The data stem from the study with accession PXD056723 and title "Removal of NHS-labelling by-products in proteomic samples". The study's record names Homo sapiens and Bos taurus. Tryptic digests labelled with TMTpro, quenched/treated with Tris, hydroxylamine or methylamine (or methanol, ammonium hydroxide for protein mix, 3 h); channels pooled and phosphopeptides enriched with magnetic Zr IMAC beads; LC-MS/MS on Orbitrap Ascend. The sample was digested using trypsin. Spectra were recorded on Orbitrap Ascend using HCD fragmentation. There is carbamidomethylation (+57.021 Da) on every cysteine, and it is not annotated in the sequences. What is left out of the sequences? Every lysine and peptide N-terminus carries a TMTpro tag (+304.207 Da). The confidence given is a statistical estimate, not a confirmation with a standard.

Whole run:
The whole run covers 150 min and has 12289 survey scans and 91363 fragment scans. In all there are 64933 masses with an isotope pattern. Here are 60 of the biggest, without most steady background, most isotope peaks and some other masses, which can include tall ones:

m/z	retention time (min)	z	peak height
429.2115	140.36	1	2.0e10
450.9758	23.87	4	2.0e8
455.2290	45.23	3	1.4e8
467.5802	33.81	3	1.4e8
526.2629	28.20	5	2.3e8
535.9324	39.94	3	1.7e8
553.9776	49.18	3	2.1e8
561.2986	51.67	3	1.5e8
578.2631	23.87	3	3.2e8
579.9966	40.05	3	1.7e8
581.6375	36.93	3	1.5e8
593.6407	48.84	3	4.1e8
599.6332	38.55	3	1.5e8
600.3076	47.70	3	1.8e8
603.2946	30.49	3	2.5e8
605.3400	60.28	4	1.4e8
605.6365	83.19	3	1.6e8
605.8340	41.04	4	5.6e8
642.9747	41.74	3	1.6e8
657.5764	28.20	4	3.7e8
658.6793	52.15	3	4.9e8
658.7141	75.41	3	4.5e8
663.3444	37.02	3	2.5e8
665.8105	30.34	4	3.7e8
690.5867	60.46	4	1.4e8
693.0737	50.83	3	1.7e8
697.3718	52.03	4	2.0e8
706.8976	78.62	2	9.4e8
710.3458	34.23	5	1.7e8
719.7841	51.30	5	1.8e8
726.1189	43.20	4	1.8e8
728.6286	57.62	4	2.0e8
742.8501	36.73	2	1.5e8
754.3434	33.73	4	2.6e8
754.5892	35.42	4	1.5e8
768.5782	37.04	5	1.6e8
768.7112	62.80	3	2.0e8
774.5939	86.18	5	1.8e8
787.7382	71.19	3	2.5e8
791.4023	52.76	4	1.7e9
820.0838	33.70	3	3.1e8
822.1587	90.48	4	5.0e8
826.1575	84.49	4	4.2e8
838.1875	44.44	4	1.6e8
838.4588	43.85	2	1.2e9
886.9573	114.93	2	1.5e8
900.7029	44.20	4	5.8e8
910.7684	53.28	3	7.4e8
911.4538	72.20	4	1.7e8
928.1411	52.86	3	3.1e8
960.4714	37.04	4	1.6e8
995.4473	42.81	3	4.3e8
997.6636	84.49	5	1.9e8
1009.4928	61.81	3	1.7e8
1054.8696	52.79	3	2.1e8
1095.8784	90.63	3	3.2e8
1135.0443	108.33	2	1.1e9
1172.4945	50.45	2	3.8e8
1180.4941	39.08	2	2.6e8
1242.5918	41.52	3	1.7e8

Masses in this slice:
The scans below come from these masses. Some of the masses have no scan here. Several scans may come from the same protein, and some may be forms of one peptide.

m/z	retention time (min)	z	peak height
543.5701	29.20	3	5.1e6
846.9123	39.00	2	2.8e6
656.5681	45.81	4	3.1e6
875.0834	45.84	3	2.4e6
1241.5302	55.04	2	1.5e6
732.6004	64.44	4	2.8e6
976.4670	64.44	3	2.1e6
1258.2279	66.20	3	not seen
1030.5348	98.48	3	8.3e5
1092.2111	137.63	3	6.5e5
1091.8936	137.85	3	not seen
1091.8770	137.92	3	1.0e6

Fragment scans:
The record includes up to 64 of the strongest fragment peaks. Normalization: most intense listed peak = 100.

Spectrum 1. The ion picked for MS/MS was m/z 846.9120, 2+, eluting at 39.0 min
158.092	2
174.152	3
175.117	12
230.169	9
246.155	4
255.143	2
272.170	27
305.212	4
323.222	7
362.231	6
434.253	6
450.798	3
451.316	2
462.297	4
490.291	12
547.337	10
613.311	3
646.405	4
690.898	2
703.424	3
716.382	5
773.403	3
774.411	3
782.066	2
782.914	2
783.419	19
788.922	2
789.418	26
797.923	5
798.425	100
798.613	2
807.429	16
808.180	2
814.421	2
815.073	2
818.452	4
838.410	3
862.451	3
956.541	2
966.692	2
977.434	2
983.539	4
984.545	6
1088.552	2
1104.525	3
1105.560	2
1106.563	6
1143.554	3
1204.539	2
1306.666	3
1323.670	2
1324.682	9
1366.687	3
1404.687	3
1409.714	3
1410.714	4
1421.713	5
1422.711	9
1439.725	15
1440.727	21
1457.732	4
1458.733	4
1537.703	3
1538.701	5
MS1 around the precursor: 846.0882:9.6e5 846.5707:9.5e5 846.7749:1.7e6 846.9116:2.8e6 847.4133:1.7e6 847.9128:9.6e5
Putative IDs:
  GQPEGPLPSSS(ph)PR (0.75)
  GQPEGPLPS(ph)SSPR (0.15)
  GQPEGPLPSS(ph)SPR (0.10)
From: Tuberin (TSC2, P49815)
Assignments (best match): 158.092 [y(1)-NH3+], 175.117 [y(1)+], 255.143 [y(2)-NH3+], 272.170 [y(2)+], 305.212 [whole tag], 362.231 [b(1)+], 462.297 [a(2)+], 490.291 [b(2)+], 716.382 [b(4)+], 773.403 [b(5)+], 797.923 [parent-H3PO4++], 977.434 [y(9)+], 983.539 [b(7)+], 1105.560 [y(11)-H3PO4+], 1323.670 [b(11)-H3PO4+]

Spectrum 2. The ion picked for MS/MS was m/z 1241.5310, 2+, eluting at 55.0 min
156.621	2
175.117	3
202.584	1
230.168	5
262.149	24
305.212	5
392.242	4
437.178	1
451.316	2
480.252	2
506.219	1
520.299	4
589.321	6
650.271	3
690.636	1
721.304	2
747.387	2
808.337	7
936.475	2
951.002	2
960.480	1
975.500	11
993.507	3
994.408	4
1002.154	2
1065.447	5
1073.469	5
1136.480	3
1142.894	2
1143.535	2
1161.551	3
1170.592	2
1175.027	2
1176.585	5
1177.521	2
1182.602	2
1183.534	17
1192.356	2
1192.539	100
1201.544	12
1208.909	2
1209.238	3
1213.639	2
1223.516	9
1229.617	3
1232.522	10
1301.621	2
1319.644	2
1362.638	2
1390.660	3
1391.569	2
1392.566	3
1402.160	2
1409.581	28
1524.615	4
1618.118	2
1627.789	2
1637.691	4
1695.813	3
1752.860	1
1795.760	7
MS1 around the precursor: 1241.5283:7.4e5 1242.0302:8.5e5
Putative IDs:
  SQS(ph)GTLDGESAAWSASGEDSR (0.98)
From: Tuberin (TSC2, P49815)
Assignments: 175.117 [y(1)+], 262.149 [y(2)+], 305.212 [whole tag], 392.242 [b(1)+], 506.219 [y(4)+], 520.299 [b(2)+], 589.321 [b(3)-H3PO4+], 650.271 [y(6)+], 721.304 [y(7)+], 747.387 [b(5)-H3PO4+], 808.337 [y(8)+], 975.500 [b(7)-H3PO4+], 994.408 [y(9)+], 1065.447 [y(10)+], 1073.469 [b(7)+], 1136.480 [y(11)+], 1161.551 [b(9)-H3PO4+], 1192.539 [parent-H3PO4++], 1223.516 [y(12)+], 1232.522 [parent-H2O++], 1319.644 [b(11)-H3PO4+], 1390.660 [b(12)-H3PO4+], 1391.569 [y(14)-H2O+], 1392.566 [y(14)-NH3+], 1409.581 [y(14)+], 1524.615 [y(15)+], 1637.691 [y(16)+], 1795.760 [y(18)+]

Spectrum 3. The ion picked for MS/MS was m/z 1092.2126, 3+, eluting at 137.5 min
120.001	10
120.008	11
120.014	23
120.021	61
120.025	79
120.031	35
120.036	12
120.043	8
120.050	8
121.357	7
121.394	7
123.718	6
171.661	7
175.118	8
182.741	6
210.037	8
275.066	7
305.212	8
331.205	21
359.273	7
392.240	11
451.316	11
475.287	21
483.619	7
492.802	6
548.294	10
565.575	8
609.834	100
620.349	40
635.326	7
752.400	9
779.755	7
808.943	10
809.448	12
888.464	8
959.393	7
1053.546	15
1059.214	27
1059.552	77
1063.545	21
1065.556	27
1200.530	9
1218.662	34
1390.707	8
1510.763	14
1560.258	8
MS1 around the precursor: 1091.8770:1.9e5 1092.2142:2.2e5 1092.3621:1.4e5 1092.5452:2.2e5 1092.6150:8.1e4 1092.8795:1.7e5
Putative IDs:
  SSSS(ph)PELQTLQDILGDPGDKADVGR via the M+1 peak (0.45)
  SSS(ph)SPELQTLQDILGDPGDKADVGR via the M+1 peak (0.25)
  SS(ph)SSPELQTLQDILGDPGDKADVGR via the M+1 peak (0.15)
From: Tuberin (TSC2, P49815)
Assignments (best match): 175.118 [y(1)+], 305.212 [whole tag], 331.205 [y(3)+], 392.240 [b(1)+], 475.287 [y(6)++], 548.294 [b(3)-H2O+], 609.834 [y(9)++], 635.326 [b(4)-H3PO4+], 752.400 [y(12)++], 808.943 [y(13)++], 809.448 [y(13)++ isotope], 888.464 [int(PGDKAD)], 959.393 [b(6)+], 1059.214 [parent-H3PO4+++], 1059.552 [parent-H3PO4+++ isotope], 1200.530 [b(8)+], 1218.662 [y(9)+], 1390.707 [y(11)+]

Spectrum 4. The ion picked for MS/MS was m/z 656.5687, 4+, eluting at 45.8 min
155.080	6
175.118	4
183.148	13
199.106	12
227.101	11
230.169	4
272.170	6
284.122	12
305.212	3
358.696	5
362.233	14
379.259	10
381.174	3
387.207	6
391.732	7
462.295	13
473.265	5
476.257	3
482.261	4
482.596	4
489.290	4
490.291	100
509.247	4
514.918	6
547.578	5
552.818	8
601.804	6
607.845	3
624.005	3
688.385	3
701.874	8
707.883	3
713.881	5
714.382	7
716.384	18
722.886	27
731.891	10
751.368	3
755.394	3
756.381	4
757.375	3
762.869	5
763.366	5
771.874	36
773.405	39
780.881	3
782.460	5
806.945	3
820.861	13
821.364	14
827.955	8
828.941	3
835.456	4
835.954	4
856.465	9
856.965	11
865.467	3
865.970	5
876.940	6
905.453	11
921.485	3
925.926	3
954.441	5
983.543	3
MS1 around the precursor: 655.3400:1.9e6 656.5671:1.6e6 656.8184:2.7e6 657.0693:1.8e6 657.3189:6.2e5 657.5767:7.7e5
Putative IDs:
  GQPEGPLPSSS(ph)PRS(ph)PSGLRPR (0.70)
  GQPEGPLPS(ph)SSPRS(ph)PSGLRPR (0.10)
  GQPEGPLPSS(ph)SPRS(ph)PSGLRPR (0.05)
From: Tuberin (TSC2, P49815)
Assignments (best match): 155.080 [int(GP)], 175.118 [y(1)+], 199.106 [int(PE-CO)], 227.101 [int(PE)], 272.170 [y(2)+], 284.122 [int(PEG)], 305.212 [whole tag], 362.233 [b(1)+], 381.174 [int(PEGP)], 391.732 [y(7)++], 462.295 [a(2)+], 473.265 [b(2)-NH3+], 482.261 [int(PLPSS)], 490.291 [b(2)+], 547.578 [y(14)+++], 552.818 [y(10)-H3PO4++], 601.804 [y(10)++], 688.385 [a(4)+], 716.384 [b(4)+], 755.394 [b(5)-H2O+], 756.381 [b(5)-NH3+], 771.874 [y(14)-H3PO4++], 773.405 [b(5)+], 782.460 [y(7)+], 820.861 [y(14)++], 821.364 [y(14)++ isotope], 876.940 [y(16)-H3PO4++], 905.453 [y(17)-H3PO4++], 925.926 [y(16)++], 954.441 [y(17)++], 983.543 [b(7)+]

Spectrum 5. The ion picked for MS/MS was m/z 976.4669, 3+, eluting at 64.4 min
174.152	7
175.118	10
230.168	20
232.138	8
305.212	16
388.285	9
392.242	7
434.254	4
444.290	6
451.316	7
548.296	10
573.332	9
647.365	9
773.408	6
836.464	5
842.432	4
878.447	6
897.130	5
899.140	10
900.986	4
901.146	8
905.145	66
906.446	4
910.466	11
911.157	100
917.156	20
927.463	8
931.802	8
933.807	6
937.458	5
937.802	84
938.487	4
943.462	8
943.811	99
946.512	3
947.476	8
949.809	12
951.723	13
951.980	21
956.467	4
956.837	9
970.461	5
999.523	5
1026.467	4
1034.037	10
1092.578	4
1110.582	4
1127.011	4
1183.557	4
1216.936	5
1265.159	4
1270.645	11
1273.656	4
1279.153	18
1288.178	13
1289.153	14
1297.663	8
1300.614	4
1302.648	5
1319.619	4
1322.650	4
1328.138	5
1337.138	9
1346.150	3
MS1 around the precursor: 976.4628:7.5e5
Putative IDs:
  SSS(ph)VSS(ph)QEEKSLHAEELVGR (0.45)
  SS(ph)SVSS(ph)QEEKSLHAEELVGR (0.20)
  SSS(ph)VS(ph)SQEEKSLHAEELVGR (0.15)
  SSSVS(ph)S(ph)QEEKSLHAEELVGR (0.10)
From: Tuberin (TSC2, P49815)
Assignments (best match): 175.118 [y(1)+], 232.138 [y(2)+], 305.212 [whole tag], 392.242 [b(1)+], 444.290 [y(4)+], 548.296 [b(3)-H3PO4+], 573.332 [y(5)+], 647.365 [b(4)-H3PO4+], 773.408 [y(7)+], 836.464 [y(12)++], 900.986 [y(13)++], 910.466 [y(8)+], 943.811 [parent-H3PO4+++], 970.461 [parent-H2O+++], 999.523 [y(15)-H3PO4++], 1092.578 [y(10)-H2O+], 1110.582 [y(10)+]

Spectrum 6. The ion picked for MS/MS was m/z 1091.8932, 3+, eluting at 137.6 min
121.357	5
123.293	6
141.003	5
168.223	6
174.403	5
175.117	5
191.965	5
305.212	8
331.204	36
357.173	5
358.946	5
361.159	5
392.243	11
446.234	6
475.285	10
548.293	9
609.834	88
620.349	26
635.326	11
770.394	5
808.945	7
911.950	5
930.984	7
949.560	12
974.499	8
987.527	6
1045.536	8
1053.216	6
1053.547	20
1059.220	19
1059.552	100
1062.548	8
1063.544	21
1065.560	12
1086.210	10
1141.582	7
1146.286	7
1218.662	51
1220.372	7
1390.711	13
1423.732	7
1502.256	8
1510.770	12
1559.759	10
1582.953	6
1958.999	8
Putative IDs:
  SSSS(ph)PELQTLQDILGDPGDKADVGR (0.45)
  SSS(ph)SPELQTLQDILGDPGDKADVGR (0.25)
  SS(ph)SSPELQTLQDILGDPGDKADVGR (0.15)
From: Tuberin (TSC2, P49815)
Assignments (best match): 175.117 [y(1)+], 305.212 [whole tag], 331.204 [y(3)+], 357.173 [int(LQD)], 392.243 [b(1)+], 446.234 [y(4)+], 475.285 [y(6)++], 548.293 [b(3)-H2O+], 609.834 [y(9)++], 635.326 [b(4)-H3PO4+], 808.945 [y(13)++], 949.560 [y(6)+], 974.499 [b(7)-H3PO4+], 1059.220 [parent-H3PO4+++], 1086.210 [parent-NH3+++], 1218.662 [y(9)+], 1390.711 [y(11)+], 1559.759 [b(12)-H3PO4+]

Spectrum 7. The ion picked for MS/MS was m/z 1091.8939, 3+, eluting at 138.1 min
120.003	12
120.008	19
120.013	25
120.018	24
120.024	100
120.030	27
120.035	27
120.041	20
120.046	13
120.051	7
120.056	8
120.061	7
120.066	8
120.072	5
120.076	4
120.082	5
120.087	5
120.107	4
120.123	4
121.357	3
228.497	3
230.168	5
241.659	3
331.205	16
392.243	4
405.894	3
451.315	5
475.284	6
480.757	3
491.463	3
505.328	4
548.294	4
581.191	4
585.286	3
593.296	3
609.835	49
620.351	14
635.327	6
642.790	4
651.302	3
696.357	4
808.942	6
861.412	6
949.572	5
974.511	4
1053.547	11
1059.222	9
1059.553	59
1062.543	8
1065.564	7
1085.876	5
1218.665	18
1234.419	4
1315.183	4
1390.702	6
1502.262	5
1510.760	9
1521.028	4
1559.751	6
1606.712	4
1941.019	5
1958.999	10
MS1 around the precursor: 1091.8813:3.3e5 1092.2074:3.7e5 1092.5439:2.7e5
Putative IDs:
  SSSS(ph)PELQTLQDILGDPGDKADVGR (0.45)
  SSS(ph)SPELQTLQDILGDPGDKADVGR (0.25)
  SS(ph)SSPELQTLQDILGDPGDKADVGR (0.15)
From: Tuberin (TSC2, P49815)
Assignments (best match): 331.205 [y(3)+], 392.243 [b(1)+], 475.284 [y(6)++], 548.294 [b(3)-H2O+], 609.835 [y(9)++], 635.327 [b(4)-H3PO4+], 808.942 [y(13)++], 861.412 [b(6)-H3PO4+], 949.572 [y(6)+], 1059.222 [parent-H3PO4+++], 1085.876 [parent-H2O+++], 1218.665 [y(9)+], 1390.702 [y(11)+]

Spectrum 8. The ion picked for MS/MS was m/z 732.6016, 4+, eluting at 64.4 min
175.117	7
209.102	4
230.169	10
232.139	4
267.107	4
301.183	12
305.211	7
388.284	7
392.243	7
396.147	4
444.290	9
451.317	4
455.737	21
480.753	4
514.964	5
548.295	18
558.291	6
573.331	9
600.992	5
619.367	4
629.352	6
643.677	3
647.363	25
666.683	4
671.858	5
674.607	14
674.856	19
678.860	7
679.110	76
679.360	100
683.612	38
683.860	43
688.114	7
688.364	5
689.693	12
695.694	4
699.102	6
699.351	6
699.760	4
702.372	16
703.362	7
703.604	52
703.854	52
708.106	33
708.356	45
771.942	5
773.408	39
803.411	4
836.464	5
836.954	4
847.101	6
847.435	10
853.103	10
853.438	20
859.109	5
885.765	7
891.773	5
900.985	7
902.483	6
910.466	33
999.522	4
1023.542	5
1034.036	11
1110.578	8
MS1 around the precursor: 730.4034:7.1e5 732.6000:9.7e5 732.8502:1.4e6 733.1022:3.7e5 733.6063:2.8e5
Putative IDs:
  SS(ph)SVSS(ph)QEEKSLHAEELVGR (0.35)
  SSS(ph)VSS(ph)QEEKSLHAEELVGR (0.30)
  SS(ph)SVS(ph)SQEEKSLHAEELVGR (0.15)
  SSS(ph)VS(ph)SQEEKSLHAEELVGR (0.10)
From: Tuberin (TSC2, P49815)
Assignments (best match): 175.117 [y(1)+], 232.139 [y(2)+], 305.211 [whole tag], 392.243 [b(1)+], 444.290 [y(4)+], 455.737 [y(8)++], 514.964 [y(11)+++], 548.295 [b(3)-H3PO4+], 573.331 [y(5)+], 600.992 [y(13)+++], 643.677 [y(14)+++], 647.363 [b(4)-H3PO4+], 702.372 [y(6)+], 708.106 [parent-H3PO4++++], 708.356 [parent-H3PO4++++ isotope], 771.942 [y(11)++], 773.408 [y(7)+], 836.464 [y(12)++], 900.985 [y(13)++], 910.466 [y(8)+], 999.522 [y(15)-H3PO4++], 1023.542 [y(9)+], 1110.578 [y(10)+]

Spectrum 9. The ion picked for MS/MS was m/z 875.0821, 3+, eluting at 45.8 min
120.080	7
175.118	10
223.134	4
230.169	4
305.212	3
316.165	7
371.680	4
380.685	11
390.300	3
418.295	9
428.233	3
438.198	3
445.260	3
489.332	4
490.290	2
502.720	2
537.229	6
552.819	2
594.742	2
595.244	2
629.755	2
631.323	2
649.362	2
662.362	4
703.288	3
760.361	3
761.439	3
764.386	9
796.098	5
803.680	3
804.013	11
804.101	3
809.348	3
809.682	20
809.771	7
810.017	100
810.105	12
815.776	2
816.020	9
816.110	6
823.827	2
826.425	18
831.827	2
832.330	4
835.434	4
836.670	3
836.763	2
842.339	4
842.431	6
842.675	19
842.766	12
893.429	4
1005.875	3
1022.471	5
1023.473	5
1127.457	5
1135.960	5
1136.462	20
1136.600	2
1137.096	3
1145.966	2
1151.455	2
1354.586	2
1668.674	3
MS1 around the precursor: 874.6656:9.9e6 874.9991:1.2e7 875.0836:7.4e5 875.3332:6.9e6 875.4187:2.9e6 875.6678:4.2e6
Putative IDs:
  GQPEGPLPSSS(ph)PRS(ph)PSGLRPR (0.25)
  GQPEGPLPSSS(ph)PRSPS(ph)GLRPR (0.10)
  GQPEGPLPS(ph)SSPRS(ph)PSGLRPR (0.05)
  GQPEGPLPSS(ph)SPRS(ph)PSGLRPR (0.05)
From: Tuberin (TSC2, P49815), if the peptide is right
Assignments (best match): 175.118 [y(1)+], 305.212 [whole tag], 490.290 [b(2)+], 552.819 [y(10)-H3PO4++], 842.431 [parent-H3PO4+++], 842.766 [parent-H3PO4+++ isotope]

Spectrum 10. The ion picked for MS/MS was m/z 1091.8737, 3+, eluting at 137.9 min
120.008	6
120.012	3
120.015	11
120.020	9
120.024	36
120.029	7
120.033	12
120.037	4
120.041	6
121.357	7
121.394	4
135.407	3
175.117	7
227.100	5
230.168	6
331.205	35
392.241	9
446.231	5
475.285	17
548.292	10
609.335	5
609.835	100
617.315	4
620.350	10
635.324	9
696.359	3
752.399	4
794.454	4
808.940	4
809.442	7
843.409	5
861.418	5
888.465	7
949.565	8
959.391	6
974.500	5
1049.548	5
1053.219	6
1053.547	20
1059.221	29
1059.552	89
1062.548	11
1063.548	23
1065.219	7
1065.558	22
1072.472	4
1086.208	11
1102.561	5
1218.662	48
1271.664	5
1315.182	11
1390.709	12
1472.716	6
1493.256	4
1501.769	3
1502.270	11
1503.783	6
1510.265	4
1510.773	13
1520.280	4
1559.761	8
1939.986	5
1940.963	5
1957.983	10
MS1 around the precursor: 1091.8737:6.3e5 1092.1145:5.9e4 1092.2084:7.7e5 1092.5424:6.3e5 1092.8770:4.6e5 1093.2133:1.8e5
Putative IDs:
  SSSS(ph)PELQTLQDILGDPGDKADVGR (0.55)
  SSS(ph)SPELQTLQDILGDPGDKADVGR (0.30)
  SS(ph)SSPELQTLQDILGDPGDKADVGR (0.15)
From: Tuberin (TSC2, P49815)
Assignments (best match): 175.117 [y(1)+], 227.100 [int(PE)], 331.205 [y(3)+], 392.241 [b(1)+], 446.231 [y(4)+], 475.285 [y(6)++], 548.292 [b(3)-H2O+], 609.835 [y(9)++], 635.324 [b(4)-H3PO4+], 752.399 [y(12)++], 808.940 [y(13)++], 809.442 [y(13)++ isotope], 861.418 [b(6)-H3PO4+], 888.465 [int(PGDKAD)], 949.565 [y(6)+], 959.391 [b(6)+], 974.500 [b(7)-H3PO4+], 1059.221 [parent-H3PO4+++], 1059.552 [parent-H3PO4+++ isotope], 1072.472 [b(7)+], 1086.208 [parent-NH3+++], 1102.561 [b(8)-H3PO4+], 1218.662 [y(9)+], 1390.709 [y(11)+], 1503.783 [y(12)+], 1559.761 [b(12)-H3PO4+], 1957.983 [b(16)-H3PO4+]

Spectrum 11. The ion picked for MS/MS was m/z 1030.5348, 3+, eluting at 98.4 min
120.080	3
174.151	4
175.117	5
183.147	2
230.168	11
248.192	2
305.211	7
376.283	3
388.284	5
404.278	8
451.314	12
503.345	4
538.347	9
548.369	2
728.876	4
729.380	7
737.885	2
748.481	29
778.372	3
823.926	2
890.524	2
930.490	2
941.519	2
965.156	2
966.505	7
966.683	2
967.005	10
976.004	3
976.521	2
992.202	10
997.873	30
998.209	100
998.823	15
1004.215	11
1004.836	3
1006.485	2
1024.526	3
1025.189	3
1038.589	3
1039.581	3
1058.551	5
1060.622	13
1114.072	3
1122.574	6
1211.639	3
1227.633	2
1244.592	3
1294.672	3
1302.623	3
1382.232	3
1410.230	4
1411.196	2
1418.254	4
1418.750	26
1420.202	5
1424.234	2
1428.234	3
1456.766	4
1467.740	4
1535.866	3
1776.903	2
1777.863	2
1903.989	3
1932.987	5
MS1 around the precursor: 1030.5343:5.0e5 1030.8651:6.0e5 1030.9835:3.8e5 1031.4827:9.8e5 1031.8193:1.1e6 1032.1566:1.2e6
Putative IDs:
  VVSSEGGRPS(ph)VDLSFQPSQPLSK (0.35)
  VVSS(ph)EGGRPSVDLSFQPSQPLSK (0.20)
  VVS(ph)SEGGRPSVDLSFQPSQPLSK (0.20)
  VVSSEGGRPSVDLS(ph)FQPSQPLSK (0.10)
From: Tuberin (TSC2, P49815)
Assignments (best match): 120.080 [imm. F], 305.211 [whole tag], 376.283 [a(1)+], 404.278 [b(1)+], 451.314 [y(1)+], 503.345 [b(2)+], 538.347 [y(2)+], 728.876 [b(12)-H3PO4++], 748.481 [y(4)+], 966.505 [b(16)-H3PO4++], 967.005 [b(16)-H3PO4++ isotope], 997.873 [parent-H3PO4+++], 998.209 [parent-H3PO4+++ isotope], 1006.485 [b(16)-H2O++], 1024.526 [parent-H2O+++], 1058.551 [b(18)-H3PO4++], 1060.622 [y(7)+], 1114.072 [y(17)++], 1122.574 [b(19)-H3PO4++], 1227.633 [b(21)-H3PO4++], 1294.672 [y(22)-H3PO4++], 1456.766 [b(12)-H3PO4+], 1535.866 [y(11)+]

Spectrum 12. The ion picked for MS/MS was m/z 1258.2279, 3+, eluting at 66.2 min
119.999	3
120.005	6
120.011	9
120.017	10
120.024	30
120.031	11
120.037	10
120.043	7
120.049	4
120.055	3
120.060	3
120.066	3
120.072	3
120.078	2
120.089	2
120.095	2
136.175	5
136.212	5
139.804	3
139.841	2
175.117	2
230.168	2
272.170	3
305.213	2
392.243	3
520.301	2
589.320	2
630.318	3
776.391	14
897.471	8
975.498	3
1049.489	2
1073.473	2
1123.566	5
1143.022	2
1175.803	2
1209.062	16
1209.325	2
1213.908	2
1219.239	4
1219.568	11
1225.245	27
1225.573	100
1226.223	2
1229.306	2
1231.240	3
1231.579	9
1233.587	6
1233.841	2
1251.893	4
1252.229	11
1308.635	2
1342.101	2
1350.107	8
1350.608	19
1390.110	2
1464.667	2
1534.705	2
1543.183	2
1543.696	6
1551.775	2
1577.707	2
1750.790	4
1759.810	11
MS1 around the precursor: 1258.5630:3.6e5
Putative IDs:
  SQS(ph)GTLDGESAAWSASGEDSRGQPEGPLPSSSPR via the M+1 peak (0.80)
  SQSGT(ph)LDGESAAWSASGEDSRGQPEGPLPSSSPR via the M+1 peak (0.10)
From: Tuberin (TSC2, P49815)
Assignments (best match): 175.117 [y(1)+], 272.170 [y(2)+], 305.213 [whole tag], 392.243 [b(1)+], 520.301 [b(2)+], 589.320 [b(3)-H3PO4+], 630.318 [y(6)+], 776.391 [y(15)++], 897.471 [y(9)+], 975.498 [b(7)-H3PO4+], 1049.489 [y(21)++], 1073.473 [b(7)+], 1123.566 [y(11)+], 1225.245 [parent-H3PO4+++], 1225.573 [parent-H3PO4+++ isotope], 1251.893 [parent-H2O+++], 1252.229 [parent-NH3+++], 1308.635 [y(13)+], 1350.107 [y(27)++], 1350.608 [y(27)++ isotope], 1543.183 [y(31)++], 1543.696 [y(31)++ isotope], 1551.775 [y(15)+], 1577.707 [y(32)-H3PO4++]

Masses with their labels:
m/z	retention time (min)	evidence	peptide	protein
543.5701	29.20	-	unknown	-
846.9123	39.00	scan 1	GQPEGPLPSSS(ph)PR (site uncertain)	TSC2
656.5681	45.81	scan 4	GQPEGPLPSSS(ph)PRS(ph)PSGLRPR (site uncertain)	TSC2
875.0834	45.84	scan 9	GQPEGPLPSSS(ph)PRS(ph)PSGLRPR (only a guess)	TSC2, if the peptide is right
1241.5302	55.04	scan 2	SQS(ph)GTLDGESAAWSASGEDSR	TSC2
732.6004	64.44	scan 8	SS(ph)SVSS(ph)QEEKSLHAEELVGR (site uncertain)	TSC2
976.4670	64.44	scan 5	SSS(ph)VSS(ph)QEEKSLHAEELVGR (site uncertain)	TSC2
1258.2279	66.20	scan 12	SQS(ph)GTLDGESAAWSASGEDSRGQPEGPLPSSSPR via the M+1 peak (site uncertain)	TSC2
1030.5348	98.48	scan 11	VVSSEGGRPS(ph)VDLSFQPSQPLSK (site uncertain)	TSC2
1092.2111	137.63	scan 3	SSSS(ph)PELQTLQDILGDPGDKADVGR via the M+1 peak (site uncertain)	TSC2
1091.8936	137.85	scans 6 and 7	SSSS(ph)PELQTLQDILGDPGDKADVGR (site uncertain)	TSC2
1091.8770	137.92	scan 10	SSSS(ph)PELQTLQDILGDPGDKADVGR (site uncertain)	TSC2

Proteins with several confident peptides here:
- Scans 1, 2, 3, 4, 5, 6, 7, 8, 10, 11 and 12: 7 peptides of Tuberin (TSC2, P49815). These scans cover residues 1336-1355, 1362-1409 and 1418-1459 of its 1807 residues. Scan 9 may belong here too.